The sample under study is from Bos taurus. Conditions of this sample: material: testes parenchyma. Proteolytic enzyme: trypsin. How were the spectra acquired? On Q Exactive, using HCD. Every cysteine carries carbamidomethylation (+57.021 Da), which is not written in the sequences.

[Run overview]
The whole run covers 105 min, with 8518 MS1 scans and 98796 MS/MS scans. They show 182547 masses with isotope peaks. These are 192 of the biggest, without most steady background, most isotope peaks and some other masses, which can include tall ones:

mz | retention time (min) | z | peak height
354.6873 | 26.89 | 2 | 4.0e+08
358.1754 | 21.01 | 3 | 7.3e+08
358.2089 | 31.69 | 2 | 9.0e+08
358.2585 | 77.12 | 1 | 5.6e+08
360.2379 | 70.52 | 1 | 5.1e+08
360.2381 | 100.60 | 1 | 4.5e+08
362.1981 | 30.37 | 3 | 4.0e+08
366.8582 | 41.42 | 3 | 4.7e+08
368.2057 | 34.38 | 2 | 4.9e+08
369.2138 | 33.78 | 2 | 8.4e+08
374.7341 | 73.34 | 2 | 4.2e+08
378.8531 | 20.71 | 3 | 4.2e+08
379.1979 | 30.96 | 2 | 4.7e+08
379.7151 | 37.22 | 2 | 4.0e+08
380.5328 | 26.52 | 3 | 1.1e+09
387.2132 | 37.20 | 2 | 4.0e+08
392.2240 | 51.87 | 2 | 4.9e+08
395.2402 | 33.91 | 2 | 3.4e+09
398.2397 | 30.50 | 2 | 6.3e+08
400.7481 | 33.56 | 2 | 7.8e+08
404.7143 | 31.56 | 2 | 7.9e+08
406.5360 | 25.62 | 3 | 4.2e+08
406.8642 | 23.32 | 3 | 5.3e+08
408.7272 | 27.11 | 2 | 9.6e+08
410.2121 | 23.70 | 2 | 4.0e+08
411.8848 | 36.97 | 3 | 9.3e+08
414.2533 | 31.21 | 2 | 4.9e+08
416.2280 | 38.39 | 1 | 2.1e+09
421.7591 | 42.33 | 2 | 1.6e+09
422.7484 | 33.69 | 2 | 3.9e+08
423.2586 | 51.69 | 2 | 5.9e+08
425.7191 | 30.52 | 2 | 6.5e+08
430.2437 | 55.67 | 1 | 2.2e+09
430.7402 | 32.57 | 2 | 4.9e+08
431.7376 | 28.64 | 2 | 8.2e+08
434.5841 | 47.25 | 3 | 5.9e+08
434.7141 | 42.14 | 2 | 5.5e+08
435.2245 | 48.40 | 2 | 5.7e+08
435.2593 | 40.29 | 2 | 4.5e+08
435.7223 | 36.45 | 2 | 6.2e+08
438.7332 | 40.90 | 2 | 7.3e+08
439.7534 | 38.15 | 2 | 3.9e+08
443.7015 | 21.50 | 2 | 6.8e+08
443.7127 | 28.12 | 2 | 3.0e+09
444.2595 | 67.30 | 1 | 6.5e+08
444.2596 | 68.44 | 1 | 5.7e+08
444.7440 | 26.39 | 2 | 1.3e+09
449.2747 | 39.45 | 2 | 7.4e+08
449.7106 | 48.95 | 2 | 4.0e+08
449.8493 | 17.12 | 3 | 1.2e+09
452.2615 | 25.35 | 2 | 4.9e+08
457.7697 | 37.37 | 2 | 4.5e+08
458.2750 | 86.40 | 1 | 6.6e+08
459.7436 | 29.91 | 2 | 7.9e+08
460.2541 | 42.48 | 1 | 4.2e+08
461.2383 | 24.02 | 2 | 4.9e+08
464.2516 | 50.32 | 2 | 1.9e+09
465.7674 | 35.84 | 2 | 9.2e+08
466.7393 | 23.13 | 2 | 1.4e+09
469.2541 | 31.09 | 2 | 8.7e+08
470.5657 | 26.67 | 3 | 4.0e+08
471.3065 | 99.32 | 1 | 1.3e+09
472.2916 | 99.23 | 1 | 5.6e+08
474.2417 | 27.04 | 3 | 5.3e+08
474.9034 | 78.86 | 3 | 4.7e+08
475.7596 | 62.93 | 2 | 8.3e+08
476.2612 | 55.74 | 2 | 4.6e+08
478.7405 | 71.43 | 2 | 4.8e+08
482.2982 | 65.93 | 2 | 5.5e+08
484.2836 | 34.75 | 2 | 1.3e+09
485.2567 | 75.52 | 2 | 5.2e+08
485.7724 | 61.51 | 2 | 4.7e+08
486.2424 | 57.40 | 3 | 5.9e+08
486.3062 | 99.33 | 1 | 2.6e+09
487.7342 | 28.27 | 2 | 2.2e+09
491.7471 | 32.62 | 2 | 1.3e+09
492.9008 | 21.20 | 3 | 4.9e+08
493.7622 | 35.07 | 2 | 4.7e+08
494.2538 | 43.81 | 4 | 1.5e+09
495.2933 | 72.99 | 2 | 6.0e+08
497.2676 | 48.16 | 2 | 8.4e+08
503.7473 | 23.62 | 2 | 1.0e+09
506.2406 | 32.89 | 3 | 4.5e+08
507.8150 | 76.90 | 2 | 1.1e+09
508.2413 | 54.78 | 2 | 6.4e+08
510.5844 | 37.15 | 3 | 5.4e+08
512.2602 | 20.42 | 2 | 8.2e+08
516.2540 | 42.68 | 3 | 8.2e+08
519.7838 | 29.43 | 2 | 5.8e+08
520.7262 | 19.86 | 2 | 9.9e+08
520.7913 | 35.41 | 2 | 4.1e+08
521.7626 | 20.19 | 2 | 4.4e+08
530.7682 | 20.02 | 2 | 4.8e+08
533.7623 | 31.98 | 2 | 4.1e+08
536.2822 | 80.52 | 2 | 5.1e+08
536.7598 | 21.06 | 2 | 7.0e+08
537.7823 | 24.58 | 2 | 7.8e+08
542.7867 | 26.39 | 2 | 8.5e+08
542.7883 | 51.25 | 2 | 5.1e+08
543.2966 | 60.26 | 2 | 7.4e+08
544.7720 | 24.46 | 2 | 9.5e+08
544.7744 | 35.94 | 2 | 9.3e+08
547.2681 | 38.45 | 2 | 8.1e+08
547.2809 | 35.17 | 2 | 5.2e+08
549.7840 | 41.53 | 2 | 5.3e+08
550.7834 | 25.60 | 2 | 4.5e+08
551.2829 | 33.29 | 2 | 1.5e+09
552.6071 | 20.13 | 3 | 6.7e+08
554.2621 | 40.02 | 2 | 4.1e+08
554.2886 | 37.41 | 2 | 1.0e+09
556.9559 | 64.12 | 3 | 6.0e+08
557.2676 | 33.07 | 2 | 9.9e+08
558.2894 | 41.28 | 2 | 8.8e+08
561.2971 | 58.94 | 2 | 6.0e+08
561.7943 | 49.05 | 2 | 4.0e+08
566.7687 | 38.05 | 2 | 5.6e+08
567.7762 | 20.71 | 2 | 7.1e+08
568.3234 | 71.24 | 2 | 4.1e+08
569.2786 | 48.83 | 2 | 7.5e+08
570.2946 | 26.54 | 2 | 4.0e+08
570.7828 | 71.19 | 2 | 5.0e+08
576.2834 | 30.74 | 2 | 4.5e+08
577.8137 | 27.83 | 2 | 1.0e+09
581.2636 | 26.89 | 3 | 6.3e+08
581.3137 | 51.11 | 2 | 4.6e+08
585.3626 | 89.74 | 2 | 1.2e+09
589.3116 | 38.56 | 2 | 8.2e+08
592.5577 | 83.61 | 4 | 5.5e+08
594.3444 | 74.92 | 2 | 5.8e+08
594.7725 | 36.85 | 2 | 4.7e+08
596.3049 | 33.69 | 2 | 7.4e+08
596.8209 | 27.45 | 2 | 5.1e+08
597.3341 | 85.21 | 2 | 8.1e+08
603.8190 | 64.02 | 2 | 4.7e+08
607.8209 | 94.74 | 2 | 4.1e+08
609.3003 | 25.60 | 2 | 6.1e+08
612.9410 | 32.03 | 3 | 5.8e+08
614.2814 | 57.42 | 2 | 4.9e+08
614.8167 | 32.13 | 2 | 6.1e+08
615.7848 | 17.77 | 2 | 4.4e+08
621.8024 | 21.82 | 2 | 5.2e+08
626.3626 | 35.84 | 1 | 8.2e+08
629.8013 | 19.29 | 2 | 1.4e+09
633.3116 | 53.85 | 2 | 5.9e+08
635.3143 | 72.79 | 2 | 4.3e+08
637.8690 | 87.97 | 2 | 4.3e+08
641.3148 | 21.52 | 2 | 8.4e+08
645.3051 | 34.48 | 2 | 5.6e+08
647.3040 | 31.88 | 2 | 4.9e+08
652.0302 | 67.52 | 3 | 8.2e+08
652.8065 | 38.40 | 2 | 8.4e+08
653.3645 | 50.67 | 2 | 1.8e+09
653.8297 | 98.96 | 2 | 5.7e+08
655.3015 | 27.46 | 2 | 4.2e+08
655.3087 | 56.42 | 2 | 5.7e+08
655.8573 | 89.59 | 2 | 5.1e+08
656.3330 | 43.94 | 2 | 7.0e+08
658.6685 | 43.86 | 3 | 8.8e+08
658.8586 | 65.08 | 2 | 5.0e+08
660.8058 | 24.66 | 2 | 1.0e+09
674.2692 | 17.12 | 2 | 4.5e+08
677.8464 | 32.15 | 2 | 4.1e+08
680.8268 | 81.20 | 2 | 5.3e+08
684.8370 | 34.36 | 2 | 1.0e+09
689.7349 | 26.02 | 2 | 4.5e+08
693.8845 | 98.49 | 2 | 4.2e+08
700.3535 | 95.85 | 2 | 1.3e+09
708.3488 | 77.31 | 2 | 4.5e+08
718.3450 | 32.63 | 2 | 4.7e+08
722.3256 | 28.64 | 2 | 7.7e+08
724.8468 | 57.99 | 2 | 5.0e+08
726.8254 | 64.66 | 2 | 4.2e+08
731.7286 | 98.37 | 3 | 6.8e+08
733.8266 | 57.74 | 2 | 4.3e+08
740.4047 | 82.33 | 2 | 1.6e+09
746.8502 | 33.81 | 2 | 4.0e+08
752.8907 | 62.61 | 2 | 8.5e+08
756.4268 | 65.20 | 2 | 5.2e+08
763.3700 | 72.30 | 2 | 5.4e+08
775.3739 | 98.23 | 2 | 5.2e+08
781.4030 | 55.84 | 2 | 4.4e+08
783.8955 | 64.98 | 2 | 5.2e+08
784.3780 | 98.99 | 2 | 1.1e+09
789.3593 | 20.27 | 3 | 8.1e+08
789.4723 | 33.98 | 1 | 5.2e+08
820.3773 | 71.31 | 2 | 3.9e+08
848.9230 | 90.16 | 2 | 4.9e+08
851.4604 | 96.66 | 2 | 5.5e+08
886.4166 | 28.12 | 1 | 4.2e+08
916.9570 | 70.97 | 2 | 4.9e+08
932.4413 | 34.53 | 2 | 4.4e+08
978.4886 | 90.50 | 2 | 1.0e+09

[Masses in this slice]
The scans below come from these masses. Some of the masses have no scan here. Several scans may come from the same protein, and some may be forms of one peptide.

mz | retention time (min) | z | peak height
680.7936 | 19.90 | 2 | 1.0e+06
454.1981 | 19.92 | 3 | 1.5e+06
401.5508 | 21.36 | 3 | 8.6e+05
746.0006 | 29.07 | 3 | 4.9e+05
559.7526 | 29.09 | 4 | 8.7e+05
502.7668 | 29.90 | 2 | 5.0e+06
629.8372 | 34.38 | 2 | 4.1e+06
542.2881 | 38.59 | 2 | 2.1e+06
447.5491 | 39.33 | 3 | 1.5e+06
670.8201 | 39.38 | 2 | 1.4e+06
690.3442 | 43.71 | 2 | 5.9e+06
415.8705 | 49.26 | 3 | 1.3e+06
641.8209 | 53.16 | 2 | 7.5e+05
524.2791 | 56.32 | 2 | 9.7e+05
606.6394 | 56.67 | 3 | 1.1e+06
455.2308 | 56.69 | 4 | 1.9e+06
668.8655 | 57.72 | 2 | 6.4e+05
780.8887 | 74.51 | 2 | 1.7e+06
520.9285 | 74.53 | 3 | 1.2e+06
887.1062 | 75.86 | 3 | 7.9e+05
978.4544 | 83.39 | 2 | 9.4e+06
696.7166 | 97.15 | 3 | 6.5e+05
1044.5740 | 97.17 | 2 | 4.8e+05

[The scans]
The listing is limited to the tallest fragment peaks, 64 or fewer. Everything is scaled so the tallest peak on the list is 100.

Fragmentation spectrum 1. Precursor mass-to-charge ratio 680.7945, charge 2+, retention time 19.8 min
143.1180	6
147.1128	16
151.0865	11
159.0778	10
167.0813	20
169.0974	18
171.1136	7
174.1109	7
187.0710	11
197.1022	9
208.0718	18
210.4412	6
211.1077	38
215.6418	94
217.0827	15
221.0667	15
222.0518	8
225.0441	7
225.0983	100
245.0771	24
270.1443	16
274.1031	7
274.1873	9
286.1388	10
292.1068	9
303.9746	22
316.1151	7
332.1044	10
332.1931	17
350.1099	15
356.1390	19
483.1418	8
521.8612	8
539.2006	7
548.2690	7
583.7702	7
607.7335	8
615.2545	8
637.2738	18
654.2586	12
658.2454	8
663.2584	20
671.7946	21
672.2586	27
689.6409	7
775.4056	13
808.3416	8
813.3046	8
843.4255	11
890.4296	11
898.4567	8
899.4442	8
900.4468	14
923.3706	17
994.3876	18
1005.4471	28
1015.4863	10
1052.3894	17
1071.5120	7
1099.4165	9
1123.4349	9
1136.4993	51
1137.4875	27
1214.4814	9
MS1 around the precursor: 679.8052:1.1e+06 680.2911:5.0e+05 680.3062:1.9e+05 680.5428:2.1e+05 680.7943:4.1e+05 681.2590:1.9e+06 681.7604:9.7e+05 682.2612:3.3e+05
Hits: {"SHMDDLNSENAK": "99%"}
Protein: Golgin B1 (GOLGB1, A0AAA9T5L8)
Peak assignments: 147.11 = y1+, 197.10 = a2+, 225.10 = b2+, 332.19 = y3+, 356.14 = b3+, 548.27 = y5+, 607.73 = b11++, 637.27 = y11++, 671.79 = p-H2O++, 775.41 = y7+, 813.30 = b7+, 890.43 = y8+, 1005.45 = y9+, 1136.50 = y10+, 1214.48 = b11+

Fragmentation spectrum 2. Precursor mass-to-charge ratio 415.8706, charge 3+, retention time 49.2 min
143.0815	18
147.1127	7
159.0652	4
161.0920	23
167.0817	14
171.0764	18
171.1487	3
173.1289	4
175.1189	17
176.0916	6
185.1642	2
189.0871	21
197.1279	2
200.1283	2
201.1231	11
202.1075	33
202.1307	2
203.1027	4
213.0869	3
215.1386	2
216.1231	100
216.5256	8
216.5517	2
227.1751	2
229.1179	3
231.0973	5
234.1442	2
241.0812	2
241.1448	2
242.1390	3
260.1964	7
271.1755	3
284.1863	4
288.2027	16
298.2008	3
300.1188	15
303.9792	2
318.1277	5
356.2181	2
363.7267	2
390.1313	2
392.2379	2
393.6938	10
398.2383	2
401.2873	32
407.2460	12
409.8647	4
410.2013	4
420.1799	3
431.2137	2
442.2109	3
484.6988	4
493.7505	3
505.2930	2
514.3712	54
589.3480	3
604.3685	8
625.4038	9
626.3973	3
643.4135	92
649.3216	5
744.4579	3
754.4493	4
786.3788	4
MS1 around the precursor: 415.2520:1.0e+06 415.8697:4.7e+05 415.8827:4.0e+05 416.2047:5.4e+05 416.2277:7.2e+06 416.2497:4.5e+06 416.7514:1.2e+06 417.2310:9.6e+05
Hits: {"QMSIHMEELK": "90%"}
Protein: Golgin B1 (GOLGB1, A0AAA9T5L8)
Peak assignments: 147.11 = y1+, 260.20 = y2+, 393.69 = y6++, 409.86 = p-H2O+++, 410.20 = p-H2O+++ 13C, 420.18 = b7-H2O++, 442.21 = b4-H2O+, 484.70 = b8-H2O++, 493.75 = y8++, 649.32 = y5+, 786.38 = y6+

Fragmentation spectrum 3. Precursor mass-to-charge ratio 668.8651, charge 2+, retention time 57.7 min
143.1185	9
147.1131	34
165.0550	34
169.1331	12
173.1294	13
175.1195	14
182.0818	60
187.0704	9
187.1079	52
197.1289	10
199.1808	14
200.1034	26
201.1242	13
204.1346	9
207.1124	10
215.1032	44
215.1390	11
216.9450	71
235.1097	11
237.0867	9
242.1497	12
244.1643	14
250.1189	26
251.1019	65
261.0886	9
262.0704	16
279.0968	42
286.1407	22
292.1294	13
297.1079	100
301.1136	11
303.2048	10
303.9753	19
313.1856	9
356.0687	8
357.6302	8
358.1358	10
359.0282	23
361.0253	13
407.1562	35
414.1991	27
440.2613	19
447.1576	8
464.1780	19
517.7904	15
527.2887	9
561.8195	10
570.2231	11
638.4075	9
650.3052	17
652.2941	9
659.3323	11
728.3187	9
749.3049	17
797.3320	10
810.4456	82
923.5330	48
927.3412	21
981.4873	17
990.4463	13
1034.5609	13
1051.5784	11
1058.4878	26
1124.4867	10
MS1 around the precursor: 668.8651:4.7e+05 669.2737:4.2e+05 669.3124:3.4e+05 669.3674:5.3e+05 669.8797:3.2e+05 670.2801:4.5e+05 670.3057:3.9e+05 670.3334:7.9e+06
Hits: {"DVAQLGDVVHGVK": "99%"}
Protein: NAD-dependent protein deacetylase (SIRT3, G5E521)
Peak assignments: 147.11 = y1+, 187.11 = a2+, 215.10 = b2+, 286.14 = b3+, 303.20 = y3+, 313.19 = AQL internal, 414.20 = b4+, 440.26 = y4+, 517.79 = y10-NH3++, 527.29 = b5+, 561.82 = y11++, 638.41 = y6+, 810.45 = y8+, 923.53 = y9+, 1034.56 = y10-NH3+, 1051.58 = y10+

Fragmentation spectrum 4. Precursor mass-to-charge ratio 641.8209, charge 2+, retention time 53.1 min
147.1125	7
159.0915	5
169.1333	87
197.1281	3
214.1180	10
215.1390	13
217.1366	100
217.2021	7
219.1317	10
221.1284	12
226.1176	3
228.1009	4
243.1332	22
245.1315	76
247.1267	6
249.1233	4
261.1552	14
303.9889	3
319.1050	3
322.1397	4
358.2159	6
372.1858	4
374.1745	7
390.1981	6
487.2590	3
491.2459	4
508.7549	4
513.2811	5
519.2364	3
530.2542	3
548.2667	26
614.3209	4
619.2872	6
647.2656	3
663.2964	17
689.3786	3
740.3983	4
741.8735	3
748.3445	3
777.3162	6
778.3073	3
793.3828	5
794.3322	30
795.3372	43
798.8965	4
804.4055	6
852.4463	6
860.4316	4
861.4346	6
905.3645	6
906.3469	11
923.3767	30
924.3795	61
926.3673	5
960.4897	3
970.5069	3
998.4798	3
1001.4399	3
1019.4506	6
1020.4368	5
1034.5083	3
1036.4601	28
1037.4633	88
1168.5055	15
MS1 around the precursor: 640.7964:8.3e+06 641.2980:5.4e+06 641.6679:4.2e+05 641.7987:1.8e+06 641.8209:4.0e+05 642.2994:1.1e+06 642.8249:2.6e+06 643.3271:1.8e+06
Hits: {"TFQIM[+15.9949]QEELK": "90%"}
Protein: Golgin B1 (GOLGB1, A0AAA9T5L8)
Peak assignments: 147.11 = y1+, 221.13 = a2+, 249.12 = b2+, 508.75 = y8-H2O++, 619.29 = b5-H2O+, 748.34 = b6-NH3+, 793.38 = y6+, 1034.51 = y8+
Further peaks fit a co-eluting peptide: LMIEMDGTENK, 2+, precursor 640.80. Ions: 245.13 = b2+, 261.16 = y2+, 358.22 = b3+, 390.20 = y3+, 487.26 = b4+, 491.25 = y4+, 548.27 = y5+, 663.30 = y6+, 794.33 = y7+, 923.38 = y8+, 1020.44 = b9+, 1036.46 = y9+

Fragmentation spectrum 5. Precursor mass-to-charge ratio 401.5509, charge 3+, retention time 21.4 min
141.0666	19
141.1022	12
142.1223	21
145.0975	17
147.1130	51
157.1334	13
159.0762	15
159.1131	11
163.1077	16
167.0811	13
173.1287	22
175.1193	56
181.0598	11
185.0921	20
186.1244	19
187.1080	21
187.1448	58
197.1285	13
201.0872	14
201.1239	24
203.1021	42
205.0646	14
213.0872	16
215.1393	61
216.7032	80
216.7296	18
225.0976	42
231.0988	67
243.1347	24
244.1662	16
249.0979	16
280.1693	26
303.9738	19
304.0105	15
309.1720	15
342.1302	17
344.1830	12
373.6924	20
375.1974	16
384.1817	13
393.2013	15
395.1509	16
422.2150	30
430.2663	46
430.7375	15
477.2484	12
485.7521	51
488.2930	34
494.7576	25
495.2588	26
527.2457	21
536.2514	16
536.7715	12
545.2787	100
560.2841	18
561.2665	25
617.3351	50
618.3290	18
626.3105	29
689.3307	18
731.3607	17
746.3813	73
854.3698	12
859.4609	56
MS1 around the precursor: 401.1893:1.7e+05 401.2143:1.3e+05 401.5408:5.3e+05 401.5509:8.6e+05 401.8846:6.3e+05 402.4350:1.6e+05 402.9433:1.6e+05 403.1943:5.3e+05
Hits: {"ITELEEGRQK": "99%"}
Protein: Golgin B1 (GOLGB1, A0AAA9T5L8)
Peak assignments: 147.11 = y1+, 187.14 = a2+, 197.13 = b2-H2O+, 215.14 = b2+, 309.17 = y5++, 344.18 = b3+, 373.69 = y6++, 485.75 = y8-H2O++, 488.29 = y4+, 494.76 = y8++, 495.26 = y8++ 13C, 536.77 = y9-NH3++, 545.28 = y9++, 617.34 = y5+, 746.38 = y6+, 859.46 = y7+

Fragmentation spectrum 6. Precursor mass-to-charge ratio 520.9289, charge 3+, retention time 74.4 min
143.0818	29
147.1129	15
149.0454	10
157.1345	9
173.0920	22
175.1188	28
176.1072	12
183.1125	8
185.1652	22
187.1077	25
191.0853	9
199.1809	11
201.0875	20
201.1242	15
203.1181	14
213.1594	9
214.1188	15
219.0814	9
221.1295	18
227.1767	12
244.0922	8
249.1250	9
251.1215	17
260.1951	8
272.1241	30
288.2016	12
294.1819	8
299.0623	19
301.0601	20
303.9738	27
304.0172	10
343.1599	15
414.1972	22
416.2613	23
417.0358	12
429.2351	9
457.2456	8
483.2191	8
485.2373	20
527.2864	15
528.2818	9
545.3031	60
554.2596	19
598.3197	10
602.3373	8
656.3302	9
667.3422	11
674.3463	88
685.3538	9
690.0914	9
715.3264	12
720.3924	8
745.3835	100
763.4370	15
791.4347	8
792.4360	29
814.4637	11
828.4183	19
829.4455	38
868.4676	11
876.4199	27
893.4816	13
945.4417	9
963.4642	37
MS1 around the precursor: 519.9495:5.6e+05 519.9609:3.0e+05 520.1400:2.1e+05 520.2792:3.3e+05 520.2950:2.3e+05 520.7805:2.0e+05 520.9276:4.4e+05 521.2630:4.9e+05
Hits: {"AAAEAALSMAEEQIR": "99%"}
Protein: Golgin B1 (GOLGB1, A0AAA9T5L8)
Peak assignments: 143.08 = b2+, 173.09 = AE-CO internal, 175.12 = y1+, 183.11 = LS-H2O internal, 191.09 = SM-CO internal, 201.09 = AE internal, 201.12 = LS internal, 214.12 = b3+, 219.08 = SM internal, 272.12 = AAE internal, 288.20 = y2+, 343.16 = b4+, 414.20 = b5+, 416.26 = y3+, 485.24 = b6+, 527.29 = y4-H2O+, 528.28 = y4-NH3+, 545.30 = y4+, 598.32 = b7+, 656.33 = y5-H2O+, 667.34 = b8-H2O+, 674.35 = y5+, 685.35 = b8+, 745.38 = y6+, 876.42 = y7+, 945.44 = y8-H2O+, 963.46 = y8+

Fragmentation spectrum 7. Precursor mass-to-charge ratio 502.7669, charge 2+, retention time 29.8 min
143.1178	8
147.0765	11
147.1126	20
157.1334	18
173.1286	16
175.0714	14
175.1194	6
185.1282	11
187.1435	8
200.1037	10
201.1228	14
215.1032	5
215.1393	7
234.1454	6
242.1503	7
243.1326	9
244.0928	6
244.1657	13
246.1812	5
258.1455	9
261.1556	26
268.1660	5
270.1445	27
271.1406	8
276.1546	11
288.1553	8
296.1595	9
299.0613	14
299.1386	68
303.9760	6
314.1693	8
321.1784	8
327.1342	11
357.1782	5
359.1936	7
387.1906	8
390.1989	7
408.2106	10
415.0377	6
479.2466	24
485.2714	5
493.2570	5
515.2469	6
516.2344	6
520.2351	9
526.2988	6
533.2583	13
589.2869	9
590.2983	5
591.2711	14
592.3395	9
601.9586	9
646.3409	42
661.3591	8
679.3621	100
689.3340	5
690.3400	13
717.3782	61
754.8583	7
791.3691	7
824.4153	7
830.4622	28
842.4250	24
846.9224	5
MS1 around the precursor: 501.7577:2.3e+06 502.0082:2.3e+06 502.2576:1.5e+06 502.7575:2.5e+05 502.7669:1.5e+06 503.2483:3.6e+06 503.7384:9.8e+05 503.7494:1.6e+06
Hits: {"SSLALQEEK": "99%"}
Protein: Golgin B1 (GOLGB1, A0AAA9T5L8)
Peak assignments: 147.08 = a2+, 147.11 = y1+, 175.07 = b2+, 258.15 = y2-H2O+, 270.14 = b3-H2O+, 276.15 = y2+, 288.16 = b3+, 359.19 = b4+, 387.19 = y3-H2O+, 515.25 = y4-H2O+, 516.23 = y4-NH3+, 533.26 = y4+, 646.34 = y5+, 717.38 = y6+, 830.46 = y7+
Further peaks fit a co-eluting peptide: YYSIASSSK, 2+, precursor 503.25. Ions: 234.15 = y2+, 321.18 = y3+, 327.13 = b2+, 408.21 = y4+, 479.25 = y5+, 679.36 = y7+, 842.43 = y8+

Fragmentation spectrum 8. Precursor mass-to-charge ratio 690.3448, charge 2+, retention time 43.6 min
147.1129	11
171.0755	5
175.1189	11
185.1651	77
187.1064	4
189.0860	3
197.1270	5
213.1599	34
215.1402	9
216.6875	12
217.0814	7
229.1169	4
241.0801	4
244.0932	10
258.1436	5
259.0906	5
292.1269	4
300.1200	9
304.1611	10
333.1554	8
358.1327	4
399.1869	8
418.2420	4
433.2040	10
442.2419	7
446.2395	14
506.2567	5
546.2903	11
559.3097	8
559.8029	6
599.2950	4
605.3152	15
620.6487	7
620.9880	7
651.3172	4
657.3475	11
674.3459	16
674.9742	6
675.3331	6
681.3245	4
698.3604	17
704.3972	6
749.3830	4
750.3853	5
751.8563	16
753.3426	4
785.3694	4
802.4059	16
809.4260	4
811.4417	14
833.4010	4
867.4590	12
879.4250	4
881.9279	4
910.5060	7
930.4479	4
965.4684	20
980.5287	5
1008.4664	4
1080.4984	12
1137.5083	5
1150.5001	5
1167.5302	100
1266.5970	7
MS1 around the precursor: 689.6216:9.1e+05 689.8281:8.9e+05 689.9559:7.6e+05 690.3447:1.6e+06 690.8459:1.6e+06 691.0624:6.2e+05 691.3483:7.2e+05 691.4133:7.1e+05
Hits: {"IVSDYQQLEER": "99%"}
Protein: Golgin B1 (GOLGB1, A0AAA9T5L8)
Peak assignments: 175.12 = y1+, 185.17 = a2+, 187.11 = VS internal, 213.16 = b2+, 241.08 = EE-H2O internal, 259.09 = EE internal, 292.13 = YQ internal, 304.16 = y2+, 433.20 = y3+, 546.29 = y4+, 674.35 = y5+, 802.41 = y6+, 965.47 = y7+, 1080.50 = y8+, 1150.50 = y9-NH3+, 1167.53 = y9+, 1266.60 = y10+

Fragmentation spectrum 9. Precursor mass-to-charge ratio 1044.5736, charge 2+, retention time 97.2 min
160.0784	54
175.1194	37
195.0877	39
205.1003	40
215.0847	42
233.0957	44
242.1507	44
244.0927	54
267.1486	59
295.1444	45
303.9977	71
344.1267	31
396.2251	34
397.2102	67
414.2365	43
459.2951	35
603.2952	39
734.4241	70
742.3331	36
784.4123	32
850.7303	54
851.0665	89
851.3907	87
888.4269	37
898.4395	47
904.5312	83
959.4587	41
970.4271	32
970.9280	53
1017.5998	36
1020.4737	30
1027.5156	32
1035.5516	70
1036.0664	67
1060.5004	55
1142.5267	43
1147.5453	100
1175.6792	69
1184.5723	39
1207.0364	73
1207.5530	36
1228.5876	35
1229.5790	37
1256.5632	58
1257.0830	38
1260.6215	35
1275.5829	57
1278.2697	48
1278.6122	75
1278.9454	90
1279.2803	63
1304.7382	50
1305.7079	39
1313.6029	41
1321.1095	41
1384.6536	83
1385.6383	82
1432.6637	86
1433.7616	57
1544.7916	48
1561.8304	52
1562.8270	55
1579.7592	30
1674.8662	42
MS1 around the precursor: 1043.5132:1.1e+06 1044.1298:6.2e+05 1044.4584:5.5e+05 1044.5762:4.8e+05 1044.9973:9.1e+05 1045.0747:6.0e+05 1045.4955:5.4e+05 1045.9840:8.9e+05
Hits: {"QLTALQEEGTLGIFQAQLK": "99%"}
Protein: Golgin B1 (GOLGB1, A0AAA9T5L8)
Peak assignments: 242.15 = b2+, 396.23 = b4-H2O+, 397.21 = b4-NH3+, 414.24 = b4+, 459.30 = y4+, 734.42 = y6+, 784.41 = b7+, 904.53 = y8+, 1017.60 = y9+, 1036.07 = p-NH3++, 1175.68 = y11+, 1304.74 = y12+, 1433.76 = y13+, 1544.79 = y14-NH3+, 1561.83 = y14+, 1562.83 = y14+ 13C

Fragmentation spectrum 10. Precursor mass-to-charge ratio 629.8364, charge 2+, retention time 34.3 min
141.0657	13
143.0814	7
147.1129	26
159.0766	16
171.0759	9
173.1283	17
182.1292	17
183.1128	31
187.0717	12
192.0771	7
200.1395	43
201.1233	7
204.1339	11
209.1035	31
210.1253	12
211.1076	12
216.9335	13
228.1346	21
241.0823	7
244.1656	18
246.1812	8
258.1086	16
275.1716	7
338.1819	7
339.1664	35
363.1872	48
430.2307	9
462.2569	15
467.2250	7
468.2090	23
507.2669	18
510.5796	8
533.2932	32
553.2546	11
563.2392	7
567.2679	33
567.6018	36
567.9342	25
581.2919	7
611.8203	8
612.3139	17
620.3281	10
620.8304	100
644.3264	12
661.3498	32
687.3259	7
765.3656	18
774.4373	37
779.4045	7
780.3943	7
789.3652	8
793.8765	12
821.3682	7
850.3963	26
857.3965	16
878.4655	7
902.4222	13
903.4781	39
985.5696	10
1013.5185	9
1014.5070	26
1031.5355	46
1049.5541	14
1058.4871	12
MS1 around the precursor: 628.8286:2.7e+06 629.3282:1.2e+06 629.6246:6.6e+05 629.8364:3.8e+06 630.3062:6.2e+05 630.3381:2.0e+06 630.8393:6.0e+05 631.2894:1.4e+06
Hits: {"QVQELQAVSEK": "99%"}
Protein: Golgin B1 (GOLGB1, A0AAA9T5L8)
Peak assignments: 147.11 = y1+, 200.14 = a2+, 210.13 = b2-H2O+, 211.11 = b2-NH3+, 228.13 = b2+, 258.11 = QE internal, 338.18 = b3-H2O+, 339.17 = b3-NH3+, 363.19 = y3+, 462.26 = y4+, 467.23 = b4-H2O+, 468.21 = b4-NH3+, 507.27 = y9-H2O++, 533.29 = y5+, 581.29 = b5-NH3+, 620.83 = p-H2O++, 644.33 = y6-NH3+, 661.35 = y6+, 774.44 = y7+, 779.40 = b7-H2O+, 780.39 = b7-NH3+, 878.47 = b8-H2O+, 903.48 = y8+, 1013.52 = y9-H2O+, 1014.51 = y9-NH3+, 1031.54 = y9+

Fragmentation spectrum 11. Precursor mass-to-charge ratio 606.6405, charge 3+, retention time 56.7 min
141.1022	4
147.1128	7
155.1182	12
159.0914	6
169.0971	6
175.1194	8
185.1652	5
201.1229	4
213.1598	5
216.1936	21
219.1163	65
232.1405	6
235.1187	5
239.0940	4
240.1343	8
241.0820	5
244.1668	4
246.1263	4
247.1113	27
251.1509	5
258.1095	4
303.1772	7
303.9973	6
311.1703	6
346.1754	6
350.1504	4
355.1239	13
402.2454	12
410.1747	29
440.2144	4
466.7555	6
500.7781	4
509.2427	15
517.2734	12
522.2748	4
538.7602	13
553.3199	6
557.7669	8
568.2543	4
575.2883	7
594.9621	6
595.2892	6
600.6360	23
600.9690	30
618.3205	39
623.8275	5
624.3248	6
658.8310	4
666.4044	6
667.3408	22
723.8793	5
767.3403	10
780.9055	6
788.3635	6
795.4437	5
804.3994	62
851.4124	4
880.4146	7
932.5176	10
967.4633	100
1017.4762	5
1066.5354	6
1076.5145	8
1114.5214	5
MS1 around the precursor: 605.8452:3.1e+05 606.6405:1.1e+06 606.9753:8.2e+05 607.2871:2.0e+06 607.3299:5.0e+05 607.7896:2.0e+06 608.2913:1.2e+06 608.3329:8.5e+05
Hits: {"QENLSWQHELHQLR": "99%"}
Protein: Golgin B1 (GOLGB1, A0AAA9T5L8)
Peak assignments: 159.09 = imm W, 175.12 = y1+, 241.08 = b2-NH3+, 258.11 = b2+, 355.12 = b3-NH3+, 466.76 = y7++, 522.27 = y8-NH3++, 553.32 = y4+, 568.25 = b9-NH3++, 600.64 = p-H2O+++, 600.97 = p-NH3+++, 623.83 = y9++, 624.32 = y9++ 13C, 658.83 = y10-NH3++, 666.40 = y5+, 667.34 = y10++, 723.88 = y11++, 780.91 = y12++, 795.44 = y6+, 932.52 = y7+
Further peaks fit a co-eluting peptide: M[+15.9949]VYWTDVAGR, 2+, precursor 607.29. Ions: 232.14 = y2+, 247.11 = b2+, 303.18 = y3+, 402.25 = y4+, 410.17 = b3+, 517.27 = y5+, 618.32 = y6+, 804.40 = y7+, 967.46 = y8+, 1066.54 = y9+

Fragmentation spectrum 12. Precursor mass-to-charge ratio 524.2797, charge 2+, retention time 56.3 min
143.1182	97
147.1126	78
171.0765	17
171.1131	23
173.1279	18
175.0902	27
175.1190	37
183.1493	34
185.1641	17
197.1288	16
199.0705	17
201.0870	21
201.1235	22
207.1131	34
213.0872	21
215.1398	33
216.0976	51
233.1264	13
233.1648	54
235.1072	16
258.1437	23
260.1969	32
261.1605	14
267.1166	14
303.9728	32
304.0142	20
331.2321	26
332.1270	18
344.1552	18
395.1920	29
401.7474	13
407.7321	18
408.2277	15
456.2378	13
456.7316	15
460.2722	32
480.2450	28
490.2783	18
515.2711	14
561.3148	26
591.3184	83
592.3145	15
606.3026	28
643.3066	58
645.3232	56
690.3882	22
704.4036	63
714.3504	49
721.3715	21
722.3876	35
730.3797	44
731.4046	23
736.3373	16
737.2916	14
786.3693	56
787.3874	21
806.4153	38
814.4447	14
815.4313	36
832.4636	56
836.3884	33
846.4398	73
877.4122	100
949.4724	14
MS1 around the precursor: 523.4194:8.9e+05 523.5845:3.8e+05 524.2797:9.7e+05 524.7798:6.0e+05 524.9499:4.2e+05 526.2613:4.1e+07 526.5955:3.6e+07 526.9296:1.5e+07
Hits: {"TNQLMEALK": "99%"}
Protein: Golgin B1 (GOLGB1, A0AAA9T5L8)
Peak assignments: 147.11 = y1+, 199.07 = b2-NH3+, 216.10 = b2+, 260.20 = y2+, 331.23 = y3+, 332.13 = MEA internal, 344.16 = b3+, 407.73 = y7-H2O++, 408.23 = y7-NH3++, 460.27 = y4+, 515.27 = p-H2O++, 591.32 = y5+, 704.40 = y6+, 814.44 = y7-H2O+, 815.43 = y7-NH3+, 832.46 = y7+

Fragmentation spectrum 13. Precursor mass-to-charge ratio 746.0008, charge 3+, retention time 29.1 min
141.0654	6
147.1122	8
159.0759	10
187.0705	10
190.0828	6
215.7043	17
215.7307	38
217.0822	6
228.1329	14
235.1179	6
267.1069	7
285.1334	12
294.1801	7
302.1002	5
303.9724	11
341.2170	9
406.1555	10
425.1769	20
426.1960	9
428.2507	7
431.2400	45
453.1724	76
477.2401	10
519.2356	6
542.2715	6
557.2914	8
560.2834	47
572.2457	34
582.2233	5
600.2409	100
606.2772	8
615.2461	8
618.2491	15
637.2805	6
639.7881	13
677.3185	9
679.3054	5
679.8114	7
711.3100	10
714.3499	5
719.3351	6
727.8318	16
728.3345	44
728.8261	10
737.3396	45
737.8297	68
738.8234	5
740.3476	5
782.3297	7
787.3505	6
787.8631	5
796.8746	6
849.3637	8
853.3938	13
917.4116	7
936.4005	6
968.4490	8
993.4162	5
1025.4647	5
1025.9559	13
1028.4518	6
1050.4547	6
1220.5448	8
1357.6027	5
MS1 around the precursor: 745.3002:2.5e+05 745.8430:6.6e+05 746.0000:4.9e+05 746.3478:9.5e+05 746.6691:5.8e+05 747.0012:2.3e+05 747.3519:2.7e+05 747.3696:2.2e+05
Hits: {"GEDTEIHPHGLGGSGDAEASSGR": "99%"}
Protein: Interleukin-15 receptor subunit alpha (IL15RA, A0AAA9T5E2)
Peak assignments: 159.08 = a2+, 187.07 = b2+, 302.10 = b3+, 477.24 = y5+, 606.28 = y6+, 677.32 = y7+, 679.31 = y15++, 679.81 = y15++ 13C, 727.83 = y16++, 782.33 = b7+, 787.35 = y17-H2O++, 849.36 = y9+, 917.41 = y19++, 936.40 = y10+, 993.42 = y11+, 1025.46 = y21++, 1050.45 = y12+, 1220.54 = y14+, 1357.60 = y15+

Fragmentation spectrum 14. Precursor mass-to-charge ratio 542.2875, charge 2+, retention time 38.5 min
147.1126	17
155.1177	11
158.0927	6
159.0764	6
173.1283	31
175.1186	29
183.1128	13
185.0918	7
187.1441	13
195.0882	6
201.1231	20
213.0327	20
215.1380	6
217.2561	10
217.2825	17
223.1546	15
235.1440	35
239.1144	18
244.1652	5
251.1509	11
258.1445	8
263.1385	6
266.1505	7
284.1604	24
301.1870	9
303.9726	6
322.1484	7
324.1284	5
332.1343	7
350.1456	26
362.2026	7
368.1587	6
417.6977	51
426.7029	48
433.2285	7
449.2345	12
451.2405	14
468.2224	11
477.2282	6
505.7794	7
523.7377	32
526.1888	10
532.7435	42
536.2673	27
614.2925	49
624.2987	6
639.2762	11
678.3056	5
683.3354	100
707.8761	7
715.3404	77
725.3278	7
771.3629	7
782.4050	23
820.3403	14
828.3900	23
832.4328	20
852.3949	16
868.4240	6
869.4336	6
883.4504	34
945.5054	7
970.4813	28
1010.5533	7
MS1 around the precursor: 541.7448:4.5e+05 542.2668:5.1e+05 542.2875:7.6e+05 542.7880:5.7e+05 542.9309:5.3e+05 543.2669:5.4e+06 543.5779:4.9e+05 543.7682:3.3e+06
Hits: {"LSTVFSSSQK": "99%"}
Protein: Golgin B1 (GOLGB1, A0AAA9T5L8)
Peak assignments: 147.11 = y1+, 173.13 = a2+, 183.11 = b2-H2O+, 201.12 = b2+, 258.14 = y2-NH3+, 284.16 = b3-H2O+, 362.20 = y3+, 433.23 = y8-H2O++, 449.23 = y4+, 477.23 = y9-NH3++, 536.27 = y5+, 683.34 = y6+, 782.41 = y7+, 883.45 = y8+, 970.48 = y9+

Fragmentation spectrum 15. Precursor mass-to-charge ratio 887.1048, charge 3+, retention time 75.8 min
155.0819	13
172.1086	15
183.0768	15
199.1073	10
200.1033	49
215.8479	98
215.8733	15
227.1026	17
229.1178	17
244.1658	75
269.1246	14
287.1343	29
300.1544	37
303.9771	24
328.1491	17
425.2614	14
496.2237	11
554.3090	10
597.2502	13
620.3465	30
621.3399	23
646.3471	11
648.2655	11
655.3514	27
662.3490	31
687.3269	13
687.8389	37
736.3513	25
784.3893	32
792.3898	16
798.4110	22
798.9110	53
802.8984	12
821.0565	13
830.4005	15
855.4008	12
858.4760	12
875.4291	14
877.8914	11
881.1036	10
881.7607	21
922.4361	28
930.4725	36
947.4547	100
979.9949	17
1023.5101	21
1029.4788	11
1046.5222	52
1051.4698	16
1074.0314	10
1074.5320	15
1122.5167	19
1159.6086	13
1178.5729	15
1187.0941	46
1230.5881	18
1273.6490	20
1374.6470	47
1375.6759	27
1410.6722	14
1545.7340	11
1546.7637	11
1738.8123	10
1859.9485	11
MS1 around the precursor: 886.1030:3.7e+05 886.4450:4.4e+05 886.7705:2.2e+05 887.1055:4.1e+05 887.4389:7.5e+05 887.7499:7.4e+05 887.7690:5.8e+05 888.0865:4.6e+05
Hits: {"QASPETSVSLNGSQNLVYETEHLR": "99%"}
Protein: Golgin B1 (GOLGB1, A0AAA9T5L8)
Peak assignments: 172.11 = a2+, 183.08 = b2-NH3+, 199.11 = PE-CO internal, 200.10 = b2+, 227.10 = PE internal, 269.12 = b3-H2O+, 287.13 = b3+, 328.15 = PET internal, 425.26 = y3+, 554.31 = y4+, 597.25 = b6-NH3+, 655.35 = y5+, 736.35 = y12-NH3++, 784.39 = y6+, 830.40 = y14++, 881.10 = p-H2O+++, 930.47 = y16++, 947.45 = y7+, 979.99 = y17++, 1023.51 = y18++, 1046.52 = y8+, 1074.03 = y19++, 1074.53 = y19++ 13C, 1159.61 = y9+, 1178.57 = y21-NH3++, 1187.09 = y21++, 1230.59 = y22++, 1273.65 = y10+, 1859.95 = y16+

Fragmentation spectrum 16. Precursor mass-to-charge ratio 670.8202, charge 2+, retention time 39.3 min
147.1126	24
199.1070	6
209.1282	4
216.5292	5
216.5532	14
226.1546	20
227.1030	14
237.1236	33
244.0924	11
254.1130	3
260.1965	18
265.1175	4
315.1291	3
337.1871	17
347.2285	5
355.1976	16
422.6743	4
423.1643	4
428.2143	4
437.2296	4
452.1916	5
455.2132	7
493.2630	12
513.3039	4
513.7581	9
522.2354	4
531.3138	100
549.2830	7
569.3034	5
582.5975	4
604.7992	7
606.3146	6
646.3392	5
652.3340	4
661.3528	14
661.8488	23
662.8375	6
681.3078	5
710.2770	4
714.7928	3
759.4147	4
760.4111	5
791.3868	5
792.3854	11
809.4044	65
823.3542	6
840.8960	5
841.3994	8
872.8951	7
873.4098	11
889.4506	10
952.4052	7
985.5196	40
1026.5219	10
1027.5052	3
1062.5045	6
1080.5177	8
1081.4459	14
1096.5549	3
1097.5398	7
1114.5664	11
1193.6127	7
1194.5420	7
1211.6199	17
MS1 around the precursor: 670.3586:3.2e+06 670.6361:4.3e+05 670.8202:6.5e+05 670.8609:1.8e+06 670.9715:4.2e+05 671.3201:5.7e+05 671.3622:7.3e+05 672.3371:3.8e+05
Hits: {"DQAHEELEELK": "99%"}
Protein: Golgin B1 (GOLGB1, A0AAA9T5L8)
Peak assignments: 147.11 = y1+, 244.09 = b2+, 260.20 = y2+, 315.13 = b3+, 452.19 = b4+, 513.76 = y8++, 549.28 = y9++, 604.80 = y10-NH3++, 710.28 = b6+, 760.41 = y6+, 823.35 = b7+, 889.45 = y7+, 952.41 = b8+, 1026.52 = y8+, 1080.52 = y9-NH3+, 1081.45 = b9+, 1097.54 = y9+, 1194.54 = b10+
Further peaks fit a co-eluting peptide: KPEPELDPSSIK, 2+, precursor 670.36. Ions: 226.15 = b2+, 347.23 = y3+, 355.20 = b3+, 531.31 = y5+, 646.34 = y6+, 809.40 = b7+, 985.52 = y9+, 1114.57 = y10+, 1193.61 = b11+, 1211.62 = y11+

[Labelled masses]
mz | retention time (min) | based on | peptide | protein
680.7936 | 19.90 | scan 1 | SHMDDLNSENAK | GOLGB1
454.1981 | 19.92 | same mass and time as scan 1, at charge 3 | SHMDDLNSENAK | GOLGB1
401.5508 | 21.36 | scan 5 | ITELEEGRQK | GOLGB1
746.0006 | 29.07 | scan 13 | GEDTEIHPHGLGGSGDAEASSGR | IL15RA
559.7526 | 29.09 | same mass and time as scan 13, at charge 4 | GEDTEIHPHGLGGSGDAEASSGR | IL15RA
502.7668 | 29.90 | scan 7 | SSLALQEEK | GOLGB1
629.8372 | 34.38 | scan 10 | QVQELQAVSEK | GOLGB1
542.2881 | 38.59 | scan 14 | LSTVFSSSQK | GOLGB1
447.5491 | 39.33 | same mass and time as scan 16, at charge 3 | DQAHEELEELK | GOLGB1
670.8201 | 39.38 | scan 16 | DQAHEELEELK | GOLGB1
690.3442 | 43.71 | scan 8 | IVSDYQQLEER | GOLGB1
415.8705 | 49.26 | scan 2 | QMSIHMEELK | GOLGB1
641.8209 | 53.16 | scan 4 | TFQIM[+15.9949]QEELK | GOLGB1
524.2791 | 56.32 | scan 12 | TNQLMEALK | GOLGB1
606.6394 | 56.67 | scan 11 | QENLSWQHELHQLR | GOLGB1
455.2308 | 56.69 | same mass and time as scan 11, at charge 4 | QENLSWQHELHQLR | GOLGB1
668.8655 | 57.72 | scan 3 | DVAQLGDVVHGVK | SIRT3
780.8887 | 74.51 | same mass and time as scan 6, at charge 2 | AAAEAALSMAEEQIR | GOLGB1
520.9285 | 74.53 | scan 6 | AAAEAALSMAEEQIR | GOLGB1
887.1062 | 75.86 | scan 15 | QASPETSVSLNGSQNLVYETEHLR | GOLGB1
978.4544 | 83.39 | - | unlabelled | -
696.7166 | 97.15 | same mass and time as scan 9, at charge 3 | QLTALQEEGTLGIFQAQLK | GOLGB1
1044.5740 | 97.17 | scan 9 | QLTALQEEGTLGIFQAQLK | GOLGB1

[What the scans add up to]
- Scans 1, 2, 4, 5, 6, 7, 8, 9, 10, 11, 12, 14, 15 and 16: 14 peptides of Golgin B1 (GOLGB1, A0AAA9T5L8). These scans cover residues 1818-1827, 2211-2220, 2407-2415, 2445-2455, 2486-2497, 2558-2566, 2586-2604, 2613-2622, 2717-2727, 2899-2922, 2977-3000, 3065-3075 and 3138-3152 of its 3232 residues.